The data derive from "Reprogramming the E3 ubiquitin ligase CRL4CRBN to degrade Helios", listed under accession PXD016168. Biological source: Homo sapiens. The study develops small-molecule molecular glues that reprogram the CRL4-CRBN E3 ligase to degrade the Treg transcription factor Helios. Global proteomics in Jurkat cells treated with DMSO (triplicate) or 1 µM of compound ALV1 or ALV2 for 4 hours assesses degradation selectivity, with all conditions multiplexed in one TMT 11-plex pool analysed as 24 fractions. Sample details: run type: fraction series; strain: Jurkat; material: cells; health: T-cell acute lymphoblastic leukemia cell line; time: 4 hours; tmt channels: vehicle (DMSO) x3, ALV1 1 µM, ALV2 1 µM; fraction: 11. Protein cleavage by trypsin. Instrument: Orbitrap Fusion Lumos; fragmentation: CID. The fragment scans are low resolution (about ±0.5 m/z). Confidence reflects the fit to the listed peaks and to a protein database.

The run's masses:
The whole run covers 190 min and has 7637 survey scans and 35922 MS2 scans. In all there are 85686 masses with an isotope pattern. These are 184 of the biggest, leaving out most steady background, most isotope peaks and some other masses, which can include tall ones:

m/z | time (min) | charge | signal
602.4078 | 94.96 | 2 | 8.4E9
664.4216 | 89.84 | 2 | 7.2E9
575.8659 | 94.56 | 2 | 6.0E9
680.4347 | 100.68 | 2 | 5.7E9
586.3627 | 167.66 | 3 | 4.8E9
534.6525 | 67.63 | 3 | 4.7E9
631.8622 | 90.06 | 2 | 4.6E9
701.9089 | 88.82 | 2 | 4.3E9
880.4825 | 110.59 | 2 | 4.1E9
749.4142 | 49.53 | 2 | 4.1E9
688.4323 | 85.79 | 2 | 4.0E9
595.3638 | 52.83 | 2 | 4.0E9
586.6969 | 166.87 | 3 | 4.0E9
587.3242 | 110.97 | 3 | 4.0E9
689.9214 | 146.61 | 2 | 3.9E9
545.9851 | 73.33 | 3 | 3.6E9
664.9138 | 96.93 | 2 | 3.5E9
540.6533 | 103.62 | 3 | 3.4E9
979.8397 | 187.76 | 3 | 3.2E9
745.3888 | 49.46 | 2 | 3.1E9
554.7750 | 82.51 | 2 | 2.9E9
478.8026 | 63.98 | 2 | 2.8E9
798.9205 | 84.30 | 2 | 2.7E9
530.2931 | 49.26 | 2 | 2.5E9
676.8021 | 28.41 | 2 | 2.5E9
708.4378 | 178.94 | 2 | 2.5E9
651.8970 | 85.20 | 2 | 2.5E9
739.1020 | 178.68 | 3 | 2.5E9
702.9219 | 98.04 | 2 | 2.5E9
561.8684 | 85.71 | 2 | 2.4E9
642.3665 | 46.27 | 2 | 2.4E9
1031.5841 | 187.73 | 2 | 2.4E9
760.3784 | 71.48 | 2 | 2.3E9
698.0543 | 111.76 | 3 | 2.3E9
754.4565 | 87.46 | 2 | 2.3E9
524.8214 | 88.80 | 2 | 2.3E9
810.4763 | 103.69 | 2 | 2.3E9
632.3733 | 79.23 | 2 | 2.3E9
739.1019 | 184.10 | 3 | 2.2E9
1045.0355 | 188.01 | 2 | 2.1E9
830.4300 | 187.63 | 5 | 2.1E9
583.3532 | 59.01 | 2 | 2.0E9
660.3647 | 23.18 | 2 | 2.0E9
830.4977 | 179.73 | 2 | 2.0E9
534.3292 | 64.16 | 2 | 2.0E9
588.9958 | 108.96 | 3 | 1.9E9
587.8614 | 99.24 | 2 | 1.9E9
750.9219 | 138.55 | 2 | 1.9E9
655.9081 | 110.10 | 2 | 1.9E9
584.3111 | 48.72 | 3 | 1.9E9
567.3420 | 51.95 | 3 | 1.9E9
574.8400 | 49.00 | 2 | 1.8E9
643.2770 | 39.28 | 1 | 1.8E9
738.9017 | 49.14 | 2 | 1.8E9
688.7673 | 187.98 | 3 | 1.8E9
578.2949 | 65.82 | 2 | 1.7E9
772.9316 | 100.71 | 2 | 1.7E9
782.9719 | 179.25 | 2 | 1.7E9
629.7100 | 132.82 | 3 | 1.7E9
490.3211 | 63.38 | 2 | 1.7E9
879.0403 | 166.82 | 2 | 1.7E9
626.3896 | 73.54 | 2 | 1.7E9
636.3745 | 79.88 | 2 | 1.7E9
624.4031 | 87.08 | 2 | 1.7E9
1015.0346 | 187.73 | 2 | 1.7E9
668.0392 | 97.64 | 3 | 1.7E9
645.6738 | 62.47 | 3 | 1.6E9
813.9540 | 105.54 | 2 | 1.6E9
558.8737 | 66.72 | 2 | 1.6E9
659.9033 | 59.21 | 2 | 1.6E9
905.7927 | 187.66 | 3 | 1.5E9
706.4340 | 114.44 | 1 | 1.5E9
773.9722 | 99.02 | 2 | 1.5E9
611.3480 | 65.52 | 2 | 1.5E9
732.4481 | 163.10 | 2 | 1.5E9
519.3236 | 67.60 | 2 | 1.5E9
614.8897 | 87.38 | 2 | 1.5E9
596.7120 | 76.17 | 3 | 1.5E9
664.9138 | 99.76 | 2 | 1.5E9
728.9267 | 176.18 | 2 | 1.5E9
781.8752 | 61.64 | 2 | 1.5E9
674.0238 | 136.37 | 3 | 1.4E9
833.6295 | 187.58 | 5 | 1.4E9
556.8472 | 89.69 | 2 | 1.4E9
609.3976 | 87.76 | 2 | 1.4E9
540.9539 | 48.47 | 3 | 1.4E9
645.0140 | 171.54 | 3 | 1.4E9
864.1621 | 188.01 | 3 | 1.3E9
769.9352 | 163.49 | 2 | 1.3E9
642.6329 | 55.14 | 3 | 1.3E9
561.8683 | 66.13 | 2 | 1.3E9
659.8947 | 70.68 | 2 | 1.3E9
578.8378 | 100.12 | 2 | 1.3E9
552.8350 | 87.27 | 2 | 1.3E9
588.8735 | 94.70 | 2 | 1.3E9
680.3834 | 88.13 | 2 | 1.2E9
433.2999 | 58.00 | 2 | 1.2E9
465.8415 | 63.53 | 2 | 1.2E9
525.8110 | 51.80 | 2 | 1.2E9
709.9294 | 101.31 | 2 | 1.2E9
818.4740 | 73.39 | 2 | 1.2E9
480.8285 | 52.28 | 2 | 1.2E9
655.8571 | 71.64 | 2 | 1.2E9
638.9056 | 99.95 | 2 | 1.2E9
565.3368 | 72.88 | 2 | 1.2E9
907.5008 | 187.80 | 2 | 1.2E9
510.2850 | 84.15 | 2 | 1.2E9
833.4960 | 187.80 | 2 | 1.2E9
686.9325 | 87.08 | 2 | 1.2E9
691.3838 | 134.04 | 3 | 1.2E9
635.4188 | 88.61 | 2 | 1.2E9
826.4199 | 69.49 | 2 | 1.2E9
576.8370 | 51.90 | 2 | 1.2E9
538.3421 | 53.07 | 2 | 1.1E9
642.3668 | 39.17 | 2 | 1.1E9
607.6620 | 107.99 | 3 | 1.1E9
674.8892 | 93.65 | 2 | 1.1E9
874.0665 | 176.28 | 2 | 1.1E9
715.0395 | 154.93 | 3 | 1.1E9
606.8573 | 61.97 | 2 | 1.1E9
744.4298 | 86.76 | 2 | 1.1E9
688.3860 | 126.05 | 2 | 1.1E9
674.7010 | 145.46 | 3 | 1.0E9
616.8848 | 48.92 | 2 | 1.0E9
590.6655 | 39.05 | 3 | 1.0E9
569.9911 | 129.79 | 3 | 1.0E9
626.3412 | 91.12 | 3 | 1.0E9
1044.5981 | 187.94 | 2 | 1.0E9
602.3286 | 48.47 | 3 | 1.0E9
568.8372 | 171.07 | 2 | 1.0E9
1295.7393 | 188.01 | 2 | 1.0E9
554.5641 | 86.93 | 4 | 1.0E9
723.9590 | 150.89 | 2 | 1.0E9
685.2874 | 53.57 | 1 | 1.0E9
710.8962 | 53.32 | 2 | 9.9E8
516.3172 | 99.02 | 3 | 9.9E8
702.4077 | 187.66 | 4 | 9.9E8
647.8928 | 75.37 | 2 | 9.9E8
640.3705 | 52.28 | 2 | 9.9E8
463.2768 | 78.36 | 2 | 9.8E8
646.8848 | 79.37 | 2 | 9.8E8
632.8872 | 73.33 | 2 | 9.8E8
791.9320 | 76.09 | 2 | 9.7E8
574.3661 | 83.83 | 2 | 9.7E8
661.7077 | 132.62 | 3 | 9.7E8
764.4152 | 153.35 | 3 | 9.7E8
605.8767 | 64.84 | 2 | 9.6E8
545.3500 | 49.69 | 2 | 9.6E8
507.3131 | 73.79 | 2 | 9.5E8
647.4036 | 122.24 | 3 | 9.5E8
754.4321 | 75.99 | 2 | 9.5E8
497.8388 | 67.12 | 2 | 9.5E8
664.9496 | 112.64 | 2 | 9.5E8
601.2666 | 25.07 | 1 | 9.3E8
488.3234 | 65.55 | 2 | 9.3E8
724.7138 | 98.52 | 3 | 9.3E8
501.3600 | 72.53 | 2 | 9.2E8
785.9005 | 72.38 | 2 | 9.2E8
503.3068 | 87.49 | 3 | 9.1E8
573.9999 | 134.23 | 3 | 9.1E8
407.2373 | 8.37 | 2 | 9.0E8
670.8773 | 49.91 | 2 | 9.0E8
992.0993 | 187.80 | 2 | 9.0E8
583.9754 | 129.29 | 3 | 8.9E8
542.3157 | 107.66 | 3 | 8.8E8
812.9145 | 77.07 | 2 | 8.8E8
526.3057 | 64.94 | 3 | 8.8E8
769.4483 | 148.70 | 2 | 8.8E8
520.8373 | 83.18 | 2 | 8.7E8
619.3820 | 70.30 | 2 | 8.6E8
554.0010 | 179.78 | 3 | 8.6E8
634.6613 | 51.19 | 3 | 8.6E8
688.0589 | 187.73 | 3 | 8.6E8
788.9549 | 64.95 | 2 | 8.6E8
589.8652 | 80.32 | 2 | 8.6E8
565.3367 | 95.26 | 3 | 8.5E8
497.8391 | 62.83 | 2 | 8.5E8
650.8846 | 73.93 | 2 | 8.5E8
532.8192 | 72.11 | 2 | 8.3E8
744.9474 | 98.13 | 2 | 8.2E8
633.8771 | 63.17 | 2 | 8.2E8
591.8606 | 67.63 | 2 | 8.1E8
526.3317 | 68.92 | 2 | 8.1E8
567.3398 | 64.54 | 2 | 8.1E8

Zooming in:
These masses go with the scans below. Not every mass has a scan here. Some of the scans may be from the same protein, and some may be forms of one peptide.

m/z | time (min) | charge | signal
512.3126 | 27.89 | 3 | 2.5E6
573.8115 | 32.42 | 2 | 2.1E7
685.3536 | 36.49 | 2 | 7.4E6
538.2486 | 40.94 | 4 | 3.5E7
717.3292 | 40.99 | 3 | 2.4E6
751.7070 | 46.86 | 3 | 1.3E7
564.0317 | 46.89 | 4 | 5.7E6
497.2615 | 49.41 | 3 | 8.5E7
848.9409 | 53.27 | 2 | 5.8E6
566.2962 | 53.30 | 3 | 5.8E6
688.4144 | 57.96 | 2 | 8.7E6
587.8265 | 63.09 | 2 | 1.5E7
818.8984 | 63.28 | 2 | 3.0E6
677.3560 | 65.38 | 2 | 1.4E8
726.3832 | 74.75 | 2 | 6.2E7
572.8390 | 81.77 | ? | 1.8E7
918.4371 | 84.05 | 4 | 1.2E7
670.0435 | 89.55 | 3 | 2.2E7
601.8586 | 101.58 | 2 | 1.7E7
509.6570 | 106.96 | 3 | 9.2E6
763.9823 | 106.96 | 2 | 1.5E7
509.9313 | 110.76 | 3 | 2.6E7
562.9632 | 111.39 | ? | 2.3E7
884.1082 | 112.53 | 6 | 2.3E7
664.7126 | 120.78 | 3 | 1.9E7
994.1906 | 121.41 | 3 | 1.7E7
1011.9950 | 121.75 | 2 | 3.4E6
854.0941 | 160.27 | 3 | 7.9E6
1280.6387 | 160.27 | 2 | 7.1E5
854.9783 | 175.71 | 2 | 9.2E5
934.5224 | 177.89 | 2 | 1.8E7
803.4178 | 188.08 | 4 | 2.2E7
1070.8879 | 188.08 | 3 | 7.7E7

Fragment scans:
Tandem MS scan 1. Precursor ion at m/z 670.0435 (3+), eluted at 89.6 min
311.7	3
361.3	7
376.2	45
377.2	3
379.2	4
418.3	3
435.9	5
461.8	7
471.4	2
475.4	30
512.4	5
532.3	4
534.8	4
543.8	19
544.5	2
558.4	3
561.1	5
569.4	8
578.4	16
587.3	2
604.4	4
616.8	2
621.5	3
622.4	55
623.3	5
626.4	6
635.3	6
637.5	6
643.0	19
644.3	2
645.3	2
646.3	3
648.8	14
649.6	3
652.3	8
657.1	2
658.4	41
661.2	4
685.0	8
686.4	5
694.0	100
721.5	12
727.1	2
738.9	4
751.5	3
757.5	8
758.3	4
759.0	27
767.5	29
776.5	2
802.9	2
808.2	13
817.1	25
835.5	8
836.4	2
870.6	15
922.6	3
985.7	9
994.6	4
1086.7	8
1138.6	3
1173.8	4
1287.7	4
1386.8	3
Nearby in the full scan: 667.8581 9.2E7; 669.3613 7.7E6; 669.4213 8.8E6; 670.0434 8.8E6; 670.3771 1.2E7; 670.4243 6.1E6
Interpreted peaks: 376.2 y1, 475.4 y2, 622.4 y3, 311.7 y3^2+, 721.5 y4, 361.3 y4^2+, 835.5 y5, 418.3 y5^2+, 922.6 y6, 461.8 y6^2+, 512.4 y7^2+, 1138.6 y8, 626.4 y9^2+, 471.4 b2, 558.4 b3, 686.4 b4, 757.5 b5, 870.6 b6, 985.7 b7, 1086.7 b8, 543.8 b8^2+, 1173.8 b9, 587.3 b9^2+, 1287.7 b10, 644.3 b10^2+, 1386.8 b11, 694.0 b11^2+, 767.5 b12^2+, 604.4 y3-H2O, 534.8 b8-H2O^2+, 578.4 b9-H2O^2+, 685.0 b11-H2O^2+, 808.2 b13-H2O^2+, 658.4 a4, 817.1 b13^2+ or y13-H2O^2+, 377.2 y1 isotope, 623.3 y3 isotope, 836.4 y5 isotope
Interpretation: [TMT6plex]-QLSQALDTSNVM[Oxidation]VK[TMT6plex]
Confidence: 99%

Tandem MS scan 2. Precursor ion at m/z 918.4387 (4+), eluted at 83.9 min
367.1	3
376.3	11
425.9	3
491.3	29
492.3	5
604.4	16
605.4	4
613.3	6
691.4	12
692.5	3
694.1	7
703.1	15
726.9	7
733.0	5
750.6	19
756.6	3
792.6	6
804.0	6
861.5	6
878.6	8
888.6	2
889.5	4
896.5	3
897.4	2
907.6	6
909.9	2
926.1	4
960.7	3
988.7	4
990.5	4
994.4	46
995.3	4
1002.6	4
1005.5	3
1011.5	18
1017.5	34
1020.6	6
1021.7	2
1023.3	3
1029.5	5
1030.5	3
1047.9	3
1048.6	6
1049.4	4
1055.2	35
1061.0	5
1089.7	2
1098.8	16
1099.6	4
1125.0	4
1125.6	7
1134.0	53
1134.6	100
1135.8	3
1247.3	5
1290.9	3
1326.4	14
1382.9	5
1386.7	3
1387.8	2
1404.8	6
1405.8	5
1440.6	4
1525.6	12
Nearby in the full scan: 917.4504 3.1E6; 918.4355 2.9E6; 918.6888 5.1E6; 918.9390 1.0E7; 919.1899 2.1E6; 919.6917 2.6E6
Interpreted peaks: 376.3 y1, 491.3 y2, 604.4 y3, 691.4 y4, 792.6 y5, 1020.6 y7, 1404.8 y11, 703.1 y11^2+, 425.9 b7^2+, 804.0 b15^2+, 861.5 b16^2+, 926.1 b17^2+, 990.5 b18^2+, 1047.9 b19^2+, 1098.8 b20^2+, 1134.0 b21^2+, 1326.4 b25^2+, 1002.6 y7-H2O, 1386.7 y11-H2O, 1525.6 b29-H2O^2+ or b29-NH3^2+, 492.3 y2 isotope, 605.4 y3 isotope, 692.5 y4 isotope, 1021.7 y7 isotope, 1405.8 y11 isotope
Interpretation: [TMT6plex]-GARPPAAGPGGDEDEDEEDTAPESALDTSLDK[TMT6plex]
Confidence: 99%

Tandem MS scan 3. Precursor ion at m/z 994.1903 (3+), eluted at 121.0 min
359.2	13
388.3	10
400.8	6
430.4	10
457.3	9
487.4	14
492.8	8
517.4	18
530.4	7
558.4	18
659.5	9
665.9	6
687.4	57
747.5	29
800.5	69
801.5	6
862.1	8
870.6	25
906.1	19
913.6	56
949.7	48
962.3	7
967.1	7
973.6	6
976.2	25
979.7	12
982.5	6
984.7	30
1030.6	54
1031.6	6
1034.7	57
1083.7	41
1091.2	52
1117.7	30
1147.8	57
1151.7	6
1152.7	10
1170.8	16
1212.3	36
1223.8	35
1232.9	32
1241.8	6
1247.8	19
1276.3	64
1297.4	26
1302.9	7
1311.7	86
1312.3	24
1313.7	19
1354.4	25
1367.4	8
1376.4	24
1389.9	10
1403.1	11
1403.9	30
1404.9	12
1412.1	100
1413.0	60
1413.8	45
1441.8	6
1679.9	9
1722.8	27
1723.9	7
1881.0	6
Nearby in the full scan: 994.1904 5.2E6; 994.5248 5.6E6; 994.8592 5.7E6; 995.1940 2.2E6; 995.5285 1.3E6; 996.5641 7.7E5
Interpreted peaks: 388.3 y3, 517.4 y4, 747.5 y6, 1030.6 y9, 665.9 y12^2+, 870.6 y16^2+, 906.1 y17^2+, 949.7 y18^2+, 1034.7 y20^2+, 1091.2 y21^2+, 1147.8 y22^2+, 1212.3 y23^2+, 1247.8 y24^2+, 1276.3 y25^2+, 1311.7 y26^2+, 359.2 b1, 430.4 b2, 487.4 b3, 558.4 b4, 687.4 b5, 800.5 b6, 400.8 b6^2+, 913.6 b7, 457.3 b7^2+, 984.7 b8, 492.8 b8^2+, 1083.7 b9, 1170.8 b10, 1241.8 b11, 976.2 b18^2+, 1117.7 b21^2+, 1232.9 b23^2+, 1297.4 b24^2+, 1354.4 b25^2+, 1403.9 b26^2+, 1313.7 y12-NH3, 1441.8 y13-NH3, 1881.0 y18-NH3, 1302.9 y26-H2O^2+, 1152.7 b10-H2O, 967.1 b18-H2O^2+, 530.4 a4, 659.5 a5, 1223.8 b11-H2O or b23-H2O^2+, 801.5 b6 isotope, 1031.6 y9 isotope
Interpretation: [TMT6plex]-EAGAELLAVSAPALQGSRPGETEENVR
Confidence: 99%

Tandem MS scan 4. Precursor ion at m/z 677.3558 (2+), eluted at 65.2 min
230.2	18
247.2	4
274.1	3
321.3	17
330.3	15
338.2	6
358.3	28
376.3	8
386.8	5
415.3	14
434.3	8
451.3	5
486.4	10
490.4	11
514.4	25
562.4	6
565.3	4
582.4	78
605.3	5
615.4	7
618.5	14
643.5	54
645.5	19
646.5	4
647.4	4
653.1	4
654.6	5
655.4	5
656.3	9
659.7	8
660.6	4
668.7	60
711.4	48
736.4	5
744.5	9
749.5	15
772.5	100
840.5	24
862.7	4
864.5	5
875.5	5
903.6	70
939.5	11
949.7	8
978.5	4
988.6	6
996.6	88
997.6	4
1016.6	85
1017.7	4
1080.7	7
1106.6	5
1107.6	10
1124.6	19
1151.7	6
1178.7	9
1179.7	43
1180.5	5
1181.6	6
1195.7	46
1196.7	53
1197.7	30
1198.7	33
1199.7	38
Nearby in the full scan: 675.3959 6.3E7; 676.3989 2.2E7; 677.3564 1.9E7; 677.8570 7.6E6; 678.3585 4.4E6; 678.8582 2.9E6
Interpreted peaks: 338.2 y2, 451.3 y3, 582.4 y4, 711.4 y5, 840.5 y6, 939.5 y7, 996.6 y8, 358.3 b1, 415.3 b2, 514.4 b3, 643.5 b4, 772.5 b5, 903.6 b6, 1016.6 b7, 1179.7 b8, 321.3 y2-NH3, 434.3 y3-NH3, 565.3 y4-NH3, 978.5 y8-H2O, 330.3 a1, 486.4 a3, 615.4 a4, 744.5 a5, 875.5 a6, 1151.7 a8, 668.7 p-H2O^2+, 997.6 y8 isotope, 1017.7 b7 isotope, 1180.5 b8 isotope
Interpretation: [TMT6plex]-QGVEEMLYR
Confidence: 99%

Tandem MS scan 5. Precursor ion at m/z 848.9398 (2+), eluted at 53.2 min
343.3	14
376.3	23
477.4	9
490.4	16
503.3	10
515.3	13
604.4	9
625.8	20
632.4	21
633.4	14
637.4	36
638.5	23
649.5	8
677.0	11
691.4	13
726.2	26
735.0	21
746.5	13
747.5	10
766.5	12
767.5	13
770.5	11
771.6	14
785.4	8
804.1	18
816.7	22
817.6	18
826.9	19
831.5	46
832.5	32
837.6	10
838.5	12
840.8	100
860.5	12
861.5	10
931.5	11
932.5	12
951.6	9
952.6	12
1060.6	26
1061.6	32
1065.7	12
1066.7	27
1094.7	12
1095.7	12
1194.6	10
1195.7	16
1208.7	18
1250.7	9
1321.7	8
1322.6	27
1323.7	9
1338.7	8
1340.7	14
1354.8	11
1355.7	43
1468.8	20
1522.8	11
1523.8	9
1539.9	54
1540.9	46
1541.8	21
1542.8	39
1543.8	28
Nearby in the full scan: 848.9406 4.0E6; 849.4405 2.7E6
Interpreted peaks: 376.3 y1, 490.4 y2, 637.4 y3, 766.5 y4, 837.6 y5, 951.6 y6, 1065.7 y7, 1194.6 y8, 1354.8 y9, 343.3 b1, 503.3 b2, 632.4 b3, 746.5 b4, 860.5 b5, 931.5 b6, 1060.6 b7, 1321.7 b9, 604.4 a3, 840.8 p-NH3^2+
Interpretation: [TMT6plex]-LC[Carbamidomethyl]ENNAEFNK[TMT6plex]
Confidence: 99%

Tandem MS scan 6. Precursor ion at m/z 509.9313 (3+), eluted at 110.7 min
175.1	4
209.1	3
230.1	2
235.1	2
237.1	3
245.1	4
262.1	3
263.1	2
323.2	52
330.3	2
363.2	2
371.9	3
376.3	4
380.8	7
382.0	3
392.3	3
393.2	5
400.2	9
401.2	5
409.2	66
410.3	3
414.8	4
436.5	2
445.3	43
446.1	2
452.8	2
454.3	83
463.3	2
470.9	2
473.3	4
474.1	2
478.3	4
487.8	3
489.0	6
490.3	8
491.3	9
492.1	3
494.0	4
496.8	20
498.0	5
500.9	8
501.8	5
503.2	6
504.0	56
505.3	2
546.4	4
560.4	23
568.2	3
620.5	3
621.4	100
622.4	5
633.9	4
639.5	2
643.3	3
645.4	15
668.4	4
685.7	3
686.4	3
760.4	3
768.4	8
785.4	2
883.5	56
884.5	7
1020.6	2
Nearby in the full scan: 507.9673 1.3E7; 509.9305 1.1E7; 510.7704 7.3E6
Interpreted peaks: 175.1 y1, 262.1 y2, 409.2 y3, 645.4 y5, 323.2 y5^2+, 760.4 y6, 380.8 y6^2+, 454.3 y7^2+, 568.2 y9^2+, 393.2 b1, 621.4 b3, 768.4 b4, 883.5 b5, 1020.6 b6, 560.4 b7^2+, 633.9 b8^2+, 245.1 y2-NH3, 490.3 y4-H2O, 491.3 y4-NH3, 445.3 y7-H2O^2+, 478.3 a2, 504.0 p-H2O^3+, 410.3 y3 isotope, 492.1 y4-NH3 isotope, 622.4 b3 isotope, 884.5 b5 isotope
Interpretation: [TMT6plex]-YIDFDHVFSR
Confidence: 99%

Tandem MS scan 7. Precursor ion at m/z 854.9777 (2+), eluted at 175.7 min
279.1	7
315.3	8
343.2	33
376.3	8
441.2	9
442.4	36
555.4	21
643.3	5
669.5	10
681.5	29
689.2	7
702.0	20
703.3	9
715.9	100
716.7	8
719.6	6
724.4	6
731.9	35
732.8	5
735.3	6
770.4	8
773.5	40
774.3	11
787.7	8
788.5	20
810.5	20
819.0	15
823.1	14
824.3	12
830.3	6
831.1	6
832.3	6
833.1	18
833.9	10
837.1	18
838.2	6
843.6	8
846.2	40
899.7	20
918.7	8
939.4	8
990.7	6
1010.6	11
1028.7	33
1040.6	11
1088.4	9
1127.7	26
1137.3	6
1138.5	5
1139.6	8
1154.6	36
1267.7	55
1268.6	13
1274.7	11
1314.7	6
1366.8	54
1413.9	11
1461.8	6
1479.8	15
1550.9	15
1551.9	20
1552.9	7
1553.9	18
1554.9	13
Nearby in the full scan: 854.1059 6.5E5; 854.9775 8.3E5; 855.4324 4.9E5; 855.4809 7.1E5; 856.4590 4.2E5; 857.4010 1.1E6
Interpreted peaks: no assignments
Interpretation: none found

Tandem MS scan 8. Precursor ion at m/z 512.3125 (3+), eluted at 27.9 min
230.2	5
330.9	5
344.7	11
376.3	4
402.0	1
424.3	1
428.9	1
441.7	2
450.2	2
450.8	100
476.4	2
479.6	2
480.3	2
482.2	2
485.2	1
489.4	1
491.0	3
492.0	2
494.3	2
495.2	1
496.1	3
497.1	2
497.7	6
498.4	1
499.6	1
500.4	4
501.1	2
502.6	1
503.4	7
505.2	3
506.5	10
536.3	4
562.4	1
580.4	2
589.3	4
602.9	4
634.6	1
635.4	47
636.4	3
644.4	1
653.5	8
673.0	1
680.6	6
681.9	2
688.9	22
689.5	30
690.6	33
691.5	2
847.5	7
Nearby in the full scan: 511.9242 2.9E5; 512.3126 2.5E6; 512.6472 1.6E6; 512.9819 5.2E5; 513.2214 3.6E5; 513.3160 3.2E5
Interpreted peaks: 376.3 y1, 536.3 y2, 635.4 y3, 847.5 y5, 602.9 y6^2+, 344.7 b2^2+, 450.8 b4^2+, 500.4 b5^2+, 506.5 p-H2O^3+, 636.4 y3 isotope
Interpretation: [TMT6plex]-TK[TMT6plex]PDVC[Carbamidomethyl]K[TMT6plex]
Confidence: 99%

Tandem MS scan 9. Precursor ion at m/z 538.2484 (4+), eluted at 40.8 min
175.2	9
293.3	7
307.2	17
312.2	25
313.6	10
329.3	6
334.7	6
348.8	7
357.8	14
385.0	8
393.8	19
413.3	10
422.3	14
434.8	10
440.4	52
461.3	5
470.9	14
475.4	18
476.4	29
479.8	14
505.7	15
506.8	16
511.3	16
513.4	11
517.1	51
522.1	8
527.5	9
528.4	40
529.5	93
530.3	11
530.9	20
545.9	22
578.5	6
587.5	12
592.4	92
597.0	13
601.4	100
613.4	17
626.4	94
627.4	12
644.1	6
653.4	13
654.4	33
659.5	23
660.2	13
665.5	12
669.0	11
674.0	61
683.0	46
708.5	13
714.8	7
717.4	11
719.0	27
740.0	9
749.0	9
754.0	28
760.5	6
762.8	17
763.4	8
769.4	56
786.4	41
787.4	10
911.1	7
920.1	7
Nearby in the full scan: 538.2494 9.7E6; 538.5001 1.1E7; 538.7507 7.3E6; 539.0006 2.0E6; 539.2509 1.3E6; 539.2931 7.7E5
Interpreted peaks: 175.2 y1, 312.2 y2, 440.4 y3, 626.4 y4, 786.4 y5, 393.8 y5^2+, 475.4 y6^2+, 597.0 y8^2+, 654.4 y9^2+, 719.0 y10^2+, 769.4 y11^2+, 329.3 b1, 476.4 b2, 613.4 b3, 307.2 b3^2+, 357.8 b4^2+, 601.4 b8^2+, 683.0 b9^2+, 762.8 b10^2+, 920.1 b12^2+, 760.5 y11-H2O^2+, 528.4 b7-H2O^2+, 592.4 b8-H2O^2+, 674.0 b9-H2O^2+, 754.0 b10-H2O^2+, 911.1 b12-H2O^2+, 422.3 y3-H2O or b5^2+, 479.8 b6^2+ or y10^3+, 627.4 y4 isotope, 787.4 y5 isotope
Interpretation: [TMT6plex]-VFHTEDDQYC[Carbamidomethyl]WQHR
Confidence: 99%

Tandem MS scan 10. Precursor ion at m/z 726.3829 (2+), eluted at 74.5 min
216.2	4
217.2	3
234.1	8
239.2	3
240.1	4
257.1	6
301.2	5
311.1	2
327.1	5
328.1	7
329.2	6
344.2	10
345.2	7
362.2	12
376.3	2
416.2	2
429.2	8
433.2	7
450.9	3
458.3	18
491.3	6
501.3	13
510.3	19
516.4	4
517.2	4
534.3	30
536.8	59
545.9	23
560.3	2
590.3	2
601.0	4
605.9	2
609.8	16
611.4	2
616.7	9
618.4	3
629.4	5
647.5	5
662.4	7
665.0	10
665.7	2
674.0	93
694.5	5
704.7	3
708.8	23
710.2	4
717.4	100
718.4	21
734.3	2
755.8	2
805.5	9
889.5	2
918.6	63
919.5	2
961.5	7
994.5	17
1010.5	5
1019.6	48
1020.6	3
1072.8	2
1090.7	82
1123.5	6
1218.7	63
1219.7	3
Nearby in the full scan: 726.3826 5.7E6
Interpreted peaks: 234.1 y2, 362.2 y3, 433.2 y4, 534.3 y5, 647.5 y6, 734.3 y7, 994.5 y9, 1123.5 y10, 329.2 b1, 458.3 b2, 718.4 b4, 805.5 b5, 918.6 b6, 1019.6 b7, 1090.7 b8, 1218.7 b9, 216.2 y2-H2O, 344.2 y3-H2O, 416.2 y4-NH3, 517.2 y5-NH3, 629.4 y6-H2O, 717.4 p-H2O^2+, 919.5 b6 isotope, 1020.6 b7 isotope, 1219.7 b9 isotope
Interpretation: [TMT6plex]-VEPYSLTAQQS
Confidence: 99%

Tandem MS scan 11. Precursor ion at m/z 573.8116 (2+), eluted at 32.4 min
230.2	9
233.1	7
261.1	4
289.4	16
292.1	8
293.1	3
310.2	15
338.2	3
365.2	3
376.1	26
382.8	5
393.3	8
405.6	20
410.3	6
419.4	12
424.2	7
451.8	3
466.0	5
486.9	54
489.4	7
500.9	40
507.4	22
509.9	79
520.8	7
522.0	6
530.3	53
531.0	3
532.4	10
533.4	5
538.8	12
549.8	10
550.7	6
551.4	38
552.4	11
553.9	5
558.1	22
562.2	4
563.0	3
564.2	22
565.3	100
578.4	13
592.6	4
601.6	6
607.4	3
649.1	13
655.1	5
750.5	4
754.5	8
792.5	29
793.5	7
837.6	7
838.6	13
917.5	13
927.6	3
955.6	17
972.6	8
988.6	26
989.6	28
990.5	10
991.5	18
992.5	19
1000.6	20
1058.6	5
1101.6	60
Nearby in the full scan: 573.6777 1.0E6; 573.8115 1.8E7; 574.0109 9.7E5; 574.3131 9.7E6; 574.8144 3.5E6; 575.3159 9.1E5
Interpreted peaks: no assignments
Interpretation: no reliable match

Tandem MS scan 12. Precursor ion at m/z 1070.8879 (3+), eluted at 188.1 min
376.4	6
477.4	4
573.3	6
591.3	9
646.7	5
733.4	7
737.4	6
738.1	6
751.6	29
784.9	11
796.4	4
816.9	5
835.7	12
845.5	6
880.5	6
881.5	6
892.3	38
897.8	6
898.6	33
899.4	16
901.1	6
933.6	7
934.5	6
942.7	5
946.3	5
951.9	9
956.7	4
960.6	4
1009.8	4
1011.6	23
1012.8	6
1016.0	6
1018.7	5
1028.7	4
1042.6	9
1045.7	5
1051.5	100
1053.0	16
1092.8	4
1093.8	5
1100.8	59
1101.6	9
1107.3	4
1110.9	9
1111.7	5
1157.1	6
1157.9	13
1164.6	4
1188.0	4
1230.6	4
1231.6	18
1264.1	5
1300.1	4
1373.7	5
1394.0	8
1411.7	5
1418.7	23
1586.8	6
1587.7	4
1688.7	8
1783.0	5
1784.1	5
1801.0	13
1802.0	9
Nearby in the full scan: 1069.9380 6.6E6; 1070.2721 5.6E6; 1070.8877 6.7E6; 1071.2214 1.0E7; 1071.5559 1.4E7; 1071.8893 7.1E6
Interpreted peaks: 477.4 y2, 591.3 y3, 751.6 y4, 898.6 y5, 1011.6 y6, 1110.9 y7, 1586.8 b11, 1801.0 b13, 901.1 b13^2+, 951.9 b14^2+, 1100.8 b17^2+, 1418.7 b22^2+, 1093.8 y7-NH3, 1394.0 y10-NH3, 784.9 b11-H2O^2+, 835.7 b12-H2O^2+, 1783.0 b13-H2O, 892.3 b13-H2O^2+, 942.7 b14-H2O^2+, 1111.7 y7 isotope, 1587.7 b11 isotope, 1784.1 b13-H2O isotope, 1802.0 b13 isotope
Interpretation: [TMT6plex]-FDTLC[Carbamidomethyl]DLYDTLTITQAVIFC[Carbamidomethyl]NTK[TMT6plex]
Confidence: 90%

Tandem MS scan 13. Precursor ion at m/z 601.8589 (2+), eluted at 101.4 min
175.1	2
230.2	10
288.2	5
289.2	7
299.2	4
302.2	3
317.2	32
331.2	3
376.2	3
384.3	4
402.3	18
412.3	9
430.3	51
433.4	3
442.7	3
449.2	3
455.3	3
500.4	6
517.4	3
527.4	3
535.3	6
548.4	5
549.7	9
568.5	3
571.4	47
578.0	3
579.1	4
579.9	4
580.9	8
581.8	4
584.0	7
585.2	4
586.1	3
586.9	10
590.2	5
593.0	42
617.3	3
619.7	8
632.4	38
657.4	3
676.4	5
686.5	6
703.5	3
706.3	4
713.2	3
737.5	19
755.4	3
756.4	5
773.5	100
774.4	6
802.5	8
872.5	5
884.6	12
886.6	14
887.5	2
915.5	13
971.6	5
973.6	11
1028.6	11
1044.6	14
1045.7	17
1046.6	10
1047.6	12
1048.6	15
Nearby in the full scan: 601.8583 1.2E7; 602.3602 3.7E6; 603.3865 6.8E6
Interpreted peaks: 175.1 y1, 288.2 y2, 500.4 y4, 571.4 y5, 872.5 y7, 331.2 b1, 517.4 b2, 632.4 b3, 703.5 b4, 802.5 b5, 915.5 b6, 1028.6 b7, 384.3 y3-NH3, 593.0 p-H2O^2+
Interpretation: [TMT6plex]-TWN[Deamidated]AVLLR
Confidence: 95%

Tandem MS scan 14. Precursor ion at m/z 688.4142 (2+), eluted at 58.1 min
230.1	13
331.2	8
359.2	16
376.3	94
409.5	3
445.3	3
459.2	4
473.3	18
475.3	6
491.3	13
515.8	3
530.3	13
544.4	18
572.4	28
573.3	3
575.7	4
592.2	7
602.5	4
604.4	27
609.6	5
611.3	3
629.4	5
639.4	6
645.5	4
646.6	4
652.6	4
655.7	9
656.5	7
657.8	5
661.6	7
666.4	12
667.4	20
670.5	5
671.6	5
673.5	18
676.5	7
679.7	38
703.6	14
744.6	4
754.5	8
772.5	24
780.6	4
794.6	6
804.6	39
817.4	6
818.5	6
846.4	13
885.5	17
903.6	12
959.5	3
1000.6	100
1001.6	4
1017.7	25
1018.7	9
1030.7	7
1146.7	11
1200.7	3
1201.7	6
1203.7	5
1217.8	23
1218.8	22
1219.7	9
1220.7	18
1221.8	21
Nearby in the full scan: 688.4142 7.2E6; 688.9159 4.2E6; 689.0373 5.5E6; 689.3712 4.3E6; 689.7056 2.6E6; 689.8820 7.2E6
Interpreted peaks: 376.3 y1, 491.3 y2, 604.4 y3, 703.6 y4, 804.6 y5, 903.6 y6, 1017.7 y7, 359.2 b1, 473.3 b2, 572.4 b3, 673.5 b4, 772.5 b5, 885.5 b6, 1000.6 b7, 754.5 b5-H2O, 331.2 a1, 445.3 a2, 544.4 a3, 645.5 a4, 744.6 a5, 679.7 p-H2O^2+, 573.3 b3 isotope, 1001.6 b7 isotope, 1018.7 y7 isotope
Interpretation: [TMT6plex]-ENVTVLDK[TMT6plex]
Confidence: 99%

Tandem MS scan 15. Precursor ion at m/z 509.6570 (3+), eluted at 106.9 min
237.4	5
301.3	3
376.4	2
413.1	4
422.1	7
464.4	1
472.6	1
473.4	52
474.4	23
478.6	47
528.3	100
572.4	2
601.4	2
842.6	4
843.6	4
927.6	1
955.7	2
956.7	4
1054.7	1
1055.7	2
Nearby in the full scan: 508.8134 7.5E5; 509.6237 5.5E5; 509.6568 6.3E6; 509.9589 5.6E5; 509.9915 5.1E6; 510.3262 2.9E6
Interpreted peaks: 376.4 y1, 473.4 y2, 237.4 y2^2+, 572.4 y3, 842.6 b6, 422.1 b6^2+, 955.7 b7, 478.6 b7^2+, 1054.7 b8, 528.3 b8^2+, 413.1 b6-H2O^2+
Interpretation: [TMT6plex]-IAPTTELVPK[TMT6plex]
Confidence: 90%

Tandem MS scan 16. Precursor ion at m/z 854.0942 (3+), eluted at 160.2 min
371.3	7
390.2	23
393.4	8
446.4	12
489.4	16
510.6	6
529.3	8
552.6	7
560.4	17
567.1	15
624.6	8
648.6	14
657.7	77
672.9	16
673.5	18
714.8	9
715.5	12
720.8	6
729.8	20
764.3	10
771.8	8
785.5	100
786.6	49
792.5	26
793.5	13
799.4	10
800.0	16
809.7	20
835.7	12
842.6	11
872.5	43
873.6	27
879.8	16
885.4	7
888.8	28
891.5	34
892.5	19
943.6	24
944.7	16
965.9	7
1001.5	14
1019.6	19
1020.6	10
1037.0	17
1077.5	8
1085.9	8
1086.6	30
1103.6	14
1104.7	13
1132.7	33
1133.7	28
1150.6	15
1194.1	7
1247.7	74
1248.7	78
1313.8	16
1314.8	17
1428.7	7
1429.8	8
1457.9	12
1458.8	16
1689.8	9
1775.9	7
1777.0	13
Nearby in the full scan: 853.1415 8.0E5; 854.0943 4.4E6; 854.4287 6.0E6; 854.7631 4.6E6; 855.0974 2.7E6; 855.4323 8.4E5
Interpreted peaks: 390.2 y4, 489.4 y5, 560.4 y6, 785.5 y9, 393.4 y9^2+, 872.5 y10, 943.6 y11, 1103.6 y12, 552.6 y12^2+, 1313.8 y14, 657.7 y14^2+, 1428.7 y15, 714.8 y15^2+, 771.8 y16^2+, 835.7 y17^2+, 885.4 y18^2+, 792.5 b6, 891.5 b7, 446.4 b7^2+, 1019.6 b8, 1132.7 b9, 567.1 b9^2+, 1247.7 b10, 624.6 b10^2+, 1457.9 b12, 729.8 b12^2+, 809.7 b13^2+, 1775.9 b15, 888.8 b15^2+, 1037.0 b19^2+, 648.6 y14-H2O^2+, 879.8 b15-H2O^2+, 786.6 y9 isotope, 793.5 b6 isotope, 873.6 y10 isotope, 892.5 b7 isotope, 944.7 y11 isotope, 1020.6 b8 isotope, 1104.7 y12 isotope, 1133.7 b9 isotope
Interpretation: [TMT6plex]-DGADGFVQLDPLC[Carbamidomethyl]ASPGAAVGASR
Confidence: 99%

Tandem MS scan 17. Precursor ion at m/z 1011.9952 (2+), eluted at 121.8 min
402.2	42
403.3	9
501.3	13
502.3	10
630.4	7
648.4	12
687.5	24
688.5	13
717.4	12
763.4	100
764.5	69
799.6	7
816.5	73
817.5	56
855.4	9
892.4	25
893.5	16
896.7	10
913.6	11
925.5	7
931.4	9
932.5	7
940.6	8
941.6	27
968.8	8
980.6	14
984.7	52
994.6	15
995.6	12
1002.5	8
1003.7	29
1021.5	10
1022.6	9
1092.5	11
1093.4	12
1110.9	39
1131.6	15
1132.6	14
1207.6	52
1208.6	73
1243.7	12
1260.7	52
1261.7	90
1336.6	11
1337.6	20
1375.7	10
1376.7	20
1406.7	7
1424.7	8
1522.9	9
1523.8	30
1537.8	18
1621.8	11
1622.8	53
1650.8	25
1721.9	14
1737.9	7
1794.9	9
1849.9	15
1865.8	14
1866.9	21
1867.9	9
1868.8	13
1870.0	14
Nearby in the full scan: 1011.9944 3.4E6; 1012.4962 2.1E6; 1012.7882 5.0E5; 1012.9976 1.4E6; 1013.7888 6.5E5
Interpreted peaks: 687.5 y6, 816.5 y7, 931.4 y8, 1002.5 y9, 1131.6 y10, 1260.7 y11, 1375.7 y12, 1522.9 y13, 1621.8 y14, 402.2 b2, 501.3 b3, 648.4 b4, 763.4 b5, 892.4 b6, 1021.5 b7, 1092.5 b8, 1207.6 b9, 1336.6 b10, 799.6 y7-NH3, 1243.7 y11-NH3, 630.4 b4-H2O, 1406.7 b11-NH3, 403.3 b2 isotope, 893.5 b6 isotope
Interpretation: [TMT6plex]-GDVFDEEADESLLAQR
Confidence: 99%

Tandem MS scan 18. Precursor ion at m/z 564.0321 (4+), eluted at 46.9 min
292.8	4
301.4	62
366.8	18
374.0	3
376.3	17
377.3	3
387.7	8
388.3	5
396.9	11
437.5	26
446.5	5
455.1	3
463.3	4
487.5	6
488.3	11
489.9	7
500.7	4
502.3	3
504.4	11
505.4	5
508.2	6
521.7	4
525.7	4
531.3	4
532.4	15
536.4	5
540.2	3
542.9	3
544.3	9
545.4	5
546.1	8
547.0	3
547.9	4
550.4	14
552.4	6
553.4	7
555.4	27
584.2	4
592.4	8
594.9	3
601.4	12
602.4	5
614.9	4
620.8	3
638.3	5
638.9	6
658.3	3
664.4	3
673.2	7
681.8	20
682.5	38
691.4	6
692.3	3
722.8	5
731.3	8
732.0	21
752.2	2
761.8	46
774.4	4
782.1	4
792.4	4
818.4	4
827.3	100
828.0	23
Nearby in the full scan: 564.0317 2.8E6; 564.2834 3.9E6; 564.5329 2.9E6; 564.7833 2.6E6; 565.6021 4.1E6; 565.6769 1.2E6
Interpreted peaks: 376.3 y1, 504.4 y2, 601.4 y3, 301.4 y3^2+, 366.8 y4^2+, 681.8 y10^2+, 544.3 b3, 691.4 b4, 792.4 b5, 761.8 b12^2+, 827.3 b13^2+, 396.9 y8^3+ or b5^2+, 377.3 y1 isotope, 505.4 y2 isotope, 602.4 y3 isotope, 692.3 b4 isotope
Interpretation: [TMT6plex]-EANFTVSSM[Oxidation]HGDMPQK[TMT6plex]
Confidence: 95%

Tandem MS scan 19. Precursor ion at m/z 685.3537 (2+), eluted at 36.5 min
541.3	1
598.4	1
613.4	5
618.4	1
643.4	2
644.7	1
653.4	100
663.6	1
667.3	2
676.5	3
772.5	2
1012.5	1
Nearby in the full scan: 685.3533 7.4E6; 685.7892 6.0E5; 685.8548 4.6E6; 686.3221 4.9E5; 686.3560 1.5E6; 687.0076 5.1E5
Interpreted peaks: 643.4 b4, 772.5 b5, 676.5 p-H2O^2+
Interpretation: [TMT6plex]-QGVEEM[Oxidation]LYR
Confidence: 90%

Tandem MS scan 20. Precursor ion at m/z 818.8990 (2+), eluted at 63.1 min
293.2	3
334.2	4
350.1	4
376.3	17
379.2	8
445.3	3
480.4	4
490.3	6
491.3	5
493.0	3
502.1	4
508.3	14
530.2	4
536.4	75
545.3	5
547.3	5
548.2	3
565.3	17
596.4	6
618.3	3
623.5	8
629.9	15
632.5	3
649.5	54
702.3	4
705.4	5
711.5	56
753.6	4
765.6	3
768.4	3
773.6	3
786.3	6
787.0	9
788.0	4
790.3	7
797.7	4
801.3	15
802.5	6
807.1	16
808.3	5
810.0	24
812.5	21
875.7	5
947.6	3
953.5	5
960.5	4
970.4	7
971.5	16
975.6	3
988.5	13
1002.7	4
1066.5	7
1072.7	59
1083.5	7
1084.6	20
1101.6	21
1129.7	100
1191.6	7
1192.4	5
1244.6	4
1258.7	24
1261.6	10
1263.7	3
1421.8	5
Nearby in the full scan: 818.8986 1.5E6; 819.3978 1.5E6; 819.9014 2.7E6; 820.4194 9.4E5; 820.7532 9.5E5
Interpreted peaks: 376.3 y1, 536.4 y2, 649.5 y3, 812.5 y4, 975.6 y5, 1072.7 y6, 1129.7 y7, 1258.7 y8, 629.9 y8^2+, 1421.8 y9, 711.5 y9^2+, 768.4 y10^2+, 379.2 b3, 508.3 b4, 565.3 b5, 988.5 b8, 1101.6 b9, 1261.6 b10, 632.5 y3-NH3, 490.3 b4-H2O, 547.3 b5-H2O, 970.4 b8-H2O, 971.5 b8-NH3, 1083.5 b9-H2O, 1084.6 b9-NH3, 1244.6 b10-NH3, 480.4 a4, 960.5 a8, 810.0 p-H2O^2+
Interpretation: TNYEGPYYIC[Carbamidomethyl]K[TMT6plex]
Confidence: 99%

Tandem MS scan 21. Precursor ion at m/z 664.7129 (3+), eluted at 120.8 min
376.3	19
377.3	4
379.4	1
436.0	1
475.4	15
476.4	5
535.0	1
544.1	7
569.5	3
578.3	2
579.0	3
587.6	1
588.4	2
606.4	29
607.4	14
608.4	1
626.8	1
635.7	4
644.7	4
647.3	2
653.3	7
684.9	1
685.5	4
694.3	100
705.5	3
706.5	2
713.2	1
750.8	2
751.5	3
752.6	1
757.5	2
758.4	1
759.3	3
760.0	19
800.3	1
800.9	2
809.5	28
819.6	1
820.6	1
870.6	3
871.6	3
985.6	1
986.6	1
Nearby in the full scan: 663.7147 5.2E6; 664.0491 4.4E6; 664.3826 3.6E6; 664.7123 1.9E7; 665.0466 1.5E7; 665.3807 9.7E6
Relative to scan 1, the neutral mass is about 15.99 Da lighter. The peaks in common include scan 1's b6, b7, b11^2+, y1 and y2. Moved by the same mass, divided by the ion's charge: that scan's b12^2+ to 759.3, y3 to 606.4, y4 to 705.5.
Interpreted peaks: 376.3 y1, 475.4 y2, 606.4 y3, 705.5 y4, 870.6 b6, 985.6 b7, 694.3 b11^2+, 759.3 b12^2+, 578.3 b9-H2O^2+, 377.3 y1 isotope, 476.4 y2 isotope, 607.4 y3 isotope, 706.5 y4 isotope
Interpretation: [TMT6plex]-QLSQALDTSNVMVK[TMT6plex]
Confidence: 99%

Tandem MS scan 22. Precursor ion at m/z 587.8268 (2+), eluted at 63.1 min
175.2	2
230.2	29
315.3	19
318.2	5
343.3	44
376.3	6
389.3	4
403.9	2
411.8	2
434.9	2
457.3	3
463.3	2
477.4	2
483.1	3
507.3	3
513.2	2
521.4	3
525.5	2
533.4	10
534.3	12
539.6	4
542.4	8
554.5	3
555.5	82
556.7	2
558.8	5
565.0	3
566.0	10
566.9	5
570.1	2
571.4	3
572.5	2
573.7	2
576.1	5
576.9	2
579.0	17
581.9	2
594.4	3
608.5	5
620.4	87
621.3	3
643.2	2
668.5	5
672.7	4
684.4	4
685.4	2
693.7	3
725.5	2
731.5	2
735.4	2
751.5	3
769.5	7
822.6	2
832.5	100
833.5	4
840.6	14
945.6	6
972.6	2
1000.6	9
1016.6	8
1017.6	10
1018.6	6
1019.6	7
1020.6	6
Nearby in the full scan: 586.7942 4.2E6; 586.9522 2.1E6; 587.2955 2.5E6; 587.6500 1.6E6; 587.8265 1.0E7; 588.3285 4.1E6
Interpreted peaks: 175.2 y1, 507.3 y4, 620.4 y5, 735.4 y6, 832.5 y7, 343.3 b1, 555.5 b3, 668.5 b4, 769.5 b5, 840.6 b6, 1000.6 b7, 318.2 y2-NH3, 389.3 y3-NH3, 751.5 b5-H2O, 822.6 b6-H2O, 315.3 a1, 972.6 a7, 579.0 p-H2O^2+, 621.3 y5 isotope, 833.5 y7 isotope
Interpretation: [TMT6plex]-LPDLTAC[Carbamidomethyl]R
Confidence: 99%

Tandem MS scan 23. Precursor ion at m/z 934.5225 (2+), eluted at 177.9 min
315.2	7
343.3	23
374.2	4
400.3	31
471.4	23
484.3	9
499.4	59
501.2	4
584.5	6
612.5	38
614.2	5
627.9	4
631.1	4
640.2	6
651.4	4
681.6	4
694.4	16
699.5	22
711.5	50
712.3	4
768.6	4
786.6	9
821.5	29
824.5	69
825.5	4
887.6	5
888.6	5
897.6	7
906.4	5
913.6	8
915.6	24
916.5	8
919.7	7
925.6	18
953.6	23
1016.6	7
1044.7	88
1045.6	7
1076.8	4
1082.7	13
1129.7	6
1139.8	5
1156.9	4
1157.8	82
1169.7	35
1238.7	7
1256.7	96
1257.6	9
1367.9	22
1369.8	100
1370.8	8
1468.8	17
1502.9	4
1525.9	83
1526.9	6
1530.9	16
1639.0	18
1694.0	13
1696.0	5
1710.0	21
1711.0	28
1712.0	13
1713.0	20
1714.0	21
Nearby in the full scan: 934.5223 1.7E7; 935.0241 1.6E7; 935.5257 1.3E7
Interpreted peaks: 501.2 y3, 711.5 y5, 824.5 y6, 953.6 y7, 1082.7 y8, 1169.7 y9, 1256.7 y10, 1369.8 y11, 1468.8 y12, 1525.9 y13, 343.3 b1, 400.3 b2, 499.4 b3, 612.5 b4, 699.5 b5, 786.6 b6, 915.6 b7, 1044.7 b8, 1157.8 b9, 1367.9 b11, 1530.9 b12, 1694.0 b13, 484.3 y3-NH3, 694.4 y5-NH3, 1238.7 y10-H2O, 681.6 b5-H2O, 768.6 b6-H2O, 897.6 b7-H2O, 1139.8 b9-H2O, 315.2 a1, 471.4 a3, 584.5 a4, 887.6 a7, 1016.6 a8, 1129.7 a9, 1502.9 a12, 925.6 p-H2O^2+, 712.3 y5 isotope, 825.5 y6 isotope, 916.5 b7 isotope, 1045.6 b8 isotope, 1257.6 y10 isotope, 1370.8 y11 isotope, 1526.9 y13 isotope
Interpretation: [TMT6plex]-LGVISSEELPLYYR
Confidence: 99%

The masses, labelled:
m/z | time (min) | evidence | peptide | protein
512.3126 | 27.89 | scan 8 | [TMT6plex]-TK[TMT6plex]PDVC[Carbamidomethyl]K[TMT6plex] | KDM3A
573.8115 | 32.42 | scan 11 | unlabelled | -
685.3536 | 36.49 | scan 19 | [TMT6plex]-QGVEEM[Oxidation]LYR | NCAPG2
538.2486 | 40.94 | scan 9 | [TMT6plex]-VFHTEDDQYC[Carbamidomethyl]WQHR | ZC3H7A
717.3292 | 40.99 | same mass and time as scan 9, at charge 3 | [TMT6plex]-VFHTEDDQYC[Carbamidomethyl]WQHR | ZC3H7A
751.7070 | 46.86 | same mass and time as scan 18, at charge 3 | [TMT6plex]-EANFTVSSM[Oxidation]HGDMPQK[TMT6plex] | EIF4A3
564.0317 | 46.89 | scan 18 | [TMT6plex]-EANFTVSSM[Oxidation]HGDMPQK[TMT6plex] | EIF4A3
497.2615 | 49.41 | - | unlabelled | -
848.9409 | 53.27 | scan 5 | [TMT6plex]-LC[Carbamidomethyl]ENNAEFNK[TMT6plex] | YAE1
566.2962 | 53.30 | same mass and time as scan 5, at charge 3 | [TMT6plex]-LC[Carbamidomethyl]ENNAEFNK[TMT6plex] | YAE1
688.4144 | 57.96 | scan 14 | [TMT6plex]-ENVTVLDK[TMT6plex] | NCAPG2
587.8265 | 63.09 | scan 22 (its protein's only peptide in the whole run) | [TMT6plex]-LPDLTAC[Carbamidomethyl]R | STX2 (rests on one peptide)
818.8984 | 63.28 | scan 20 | TNYEGPYYIC[Carbamidomethyl]K[TMT6plex] | ZC3H7A
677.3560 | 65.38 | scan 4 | [TMT6plex]-QGVEEMLYR | NCAPG2
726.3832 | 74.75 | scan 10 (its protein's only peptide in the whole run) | [TMT6plex]-VEPYSLTAQQS | UHRF1 (rests on one peptide)
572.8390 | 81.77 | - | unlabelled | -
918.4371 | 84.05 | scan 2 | [TMT6plex]-GARPPAAGPGGDEDEDEEDTAPESALDTSLDK[TMT6plex] | INF2
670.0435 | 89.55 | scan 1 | [TMT6plex]-QLSQALDTSNVM[Oxidation]VK[TMT6plex] | INF2
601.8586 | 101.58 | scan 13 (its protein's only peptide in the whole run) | [TMT6plex]-TWN[Deamidated]AVLLR | GALE (rests on one peptide)
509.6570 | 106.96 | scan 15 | [TMT6plex]-IAPTTELVPK[TMT6plex] | VPS13A
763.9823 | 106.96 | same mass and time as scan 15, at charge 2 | [TMT6plex]-IAPTTELVPK[TMT6plex] | VPS13A
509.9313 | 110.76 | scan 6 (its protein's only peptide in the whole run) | [TMT6plex]-YIDFDHVFSR | CRAMP1 (rests on one peptide)
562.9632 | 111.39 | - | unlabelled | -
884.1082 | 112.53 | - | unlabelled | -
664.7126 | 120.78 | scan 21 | [TMT6plex]-QLSQALDTSNVMVK[TMT6plex] | INF2
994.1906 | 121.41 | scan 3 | [TMT6plex]-EAGAELLAVSAPALQGSRPGETEENVR | AFG2B
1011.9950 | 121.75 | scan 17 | [TMT6plex]-GDVFDEEADESLLAQR | YAE1
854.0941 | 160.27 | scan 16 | [TMT6plex]-DGADGFVQLDPLC[Carbamidomethyl]ASPGAAVGASR | AFG2B
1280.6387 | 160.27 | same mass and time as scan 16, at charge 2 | [TMT6plex]-DGADGFVQLDPLC[Carbamidomethyl]ASPGAAVGASR | AFG2B
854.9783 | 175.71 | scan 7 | unlabelled | -
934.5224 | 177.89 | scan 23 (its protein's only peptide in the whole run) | [TMT6plex]-LGVISSEELPLYYR | TTC14 (rests on one peptide)
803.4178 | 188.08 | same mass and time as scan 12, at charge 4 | [TMT6plex]-FDTLC[Carbamidomethyl]DLYDTLTITQAVIFC[Carbamidomethyl]NTK[TMT6plex] | EIF4A3
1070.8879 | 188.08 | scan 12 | [TMT6plex]-FDTLC[Carbamidomethyl]DLYDTLTITQAVIFC[Carbamidomethyl]NTK[TMT6plex] | EIF4A3

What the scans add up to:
- Scans 1, 2 and 21: 2 peptides of Inverted formin-2 (INF2, Q27J81). These scans cover residues 127-140 and 1160-1191 of its 1249 residues.
- Scans 3 and 16: 2 peptides of ATPase family gene 2 protein homolog B (AFG2B, Q9BVQ7). These scans cover residues 66-89 and 257-283 of its 753 residues.
- Scans 4, 14 and 19: 2 peptides of Condensin-2 complex subunit G2 (NCAPG2, Q86XI2). These scans cover residues 321-329 and 602-609 of its 1143 residues.
- Scans 5 and 17: 2 peptides of Protein YAE1 homolog (YAE1, Q9NRH1). These scans cover residues 17-32 and 160-169 of its 226 residues.
- Scans 9 and 20: 2 peptides of Zinc finger CCCH domain-containing protein 7A (ZC3H7A, Q8IWR0). These scans cover residues 497-507 and 885-898 of its 971 residues.
- Scans 12 and 18: 2 peptides of Eukaryotic initiation factor 4A-III (EIF4A3, P38919). These scans cover residues 265-287 and 299-314 of its 411 residues.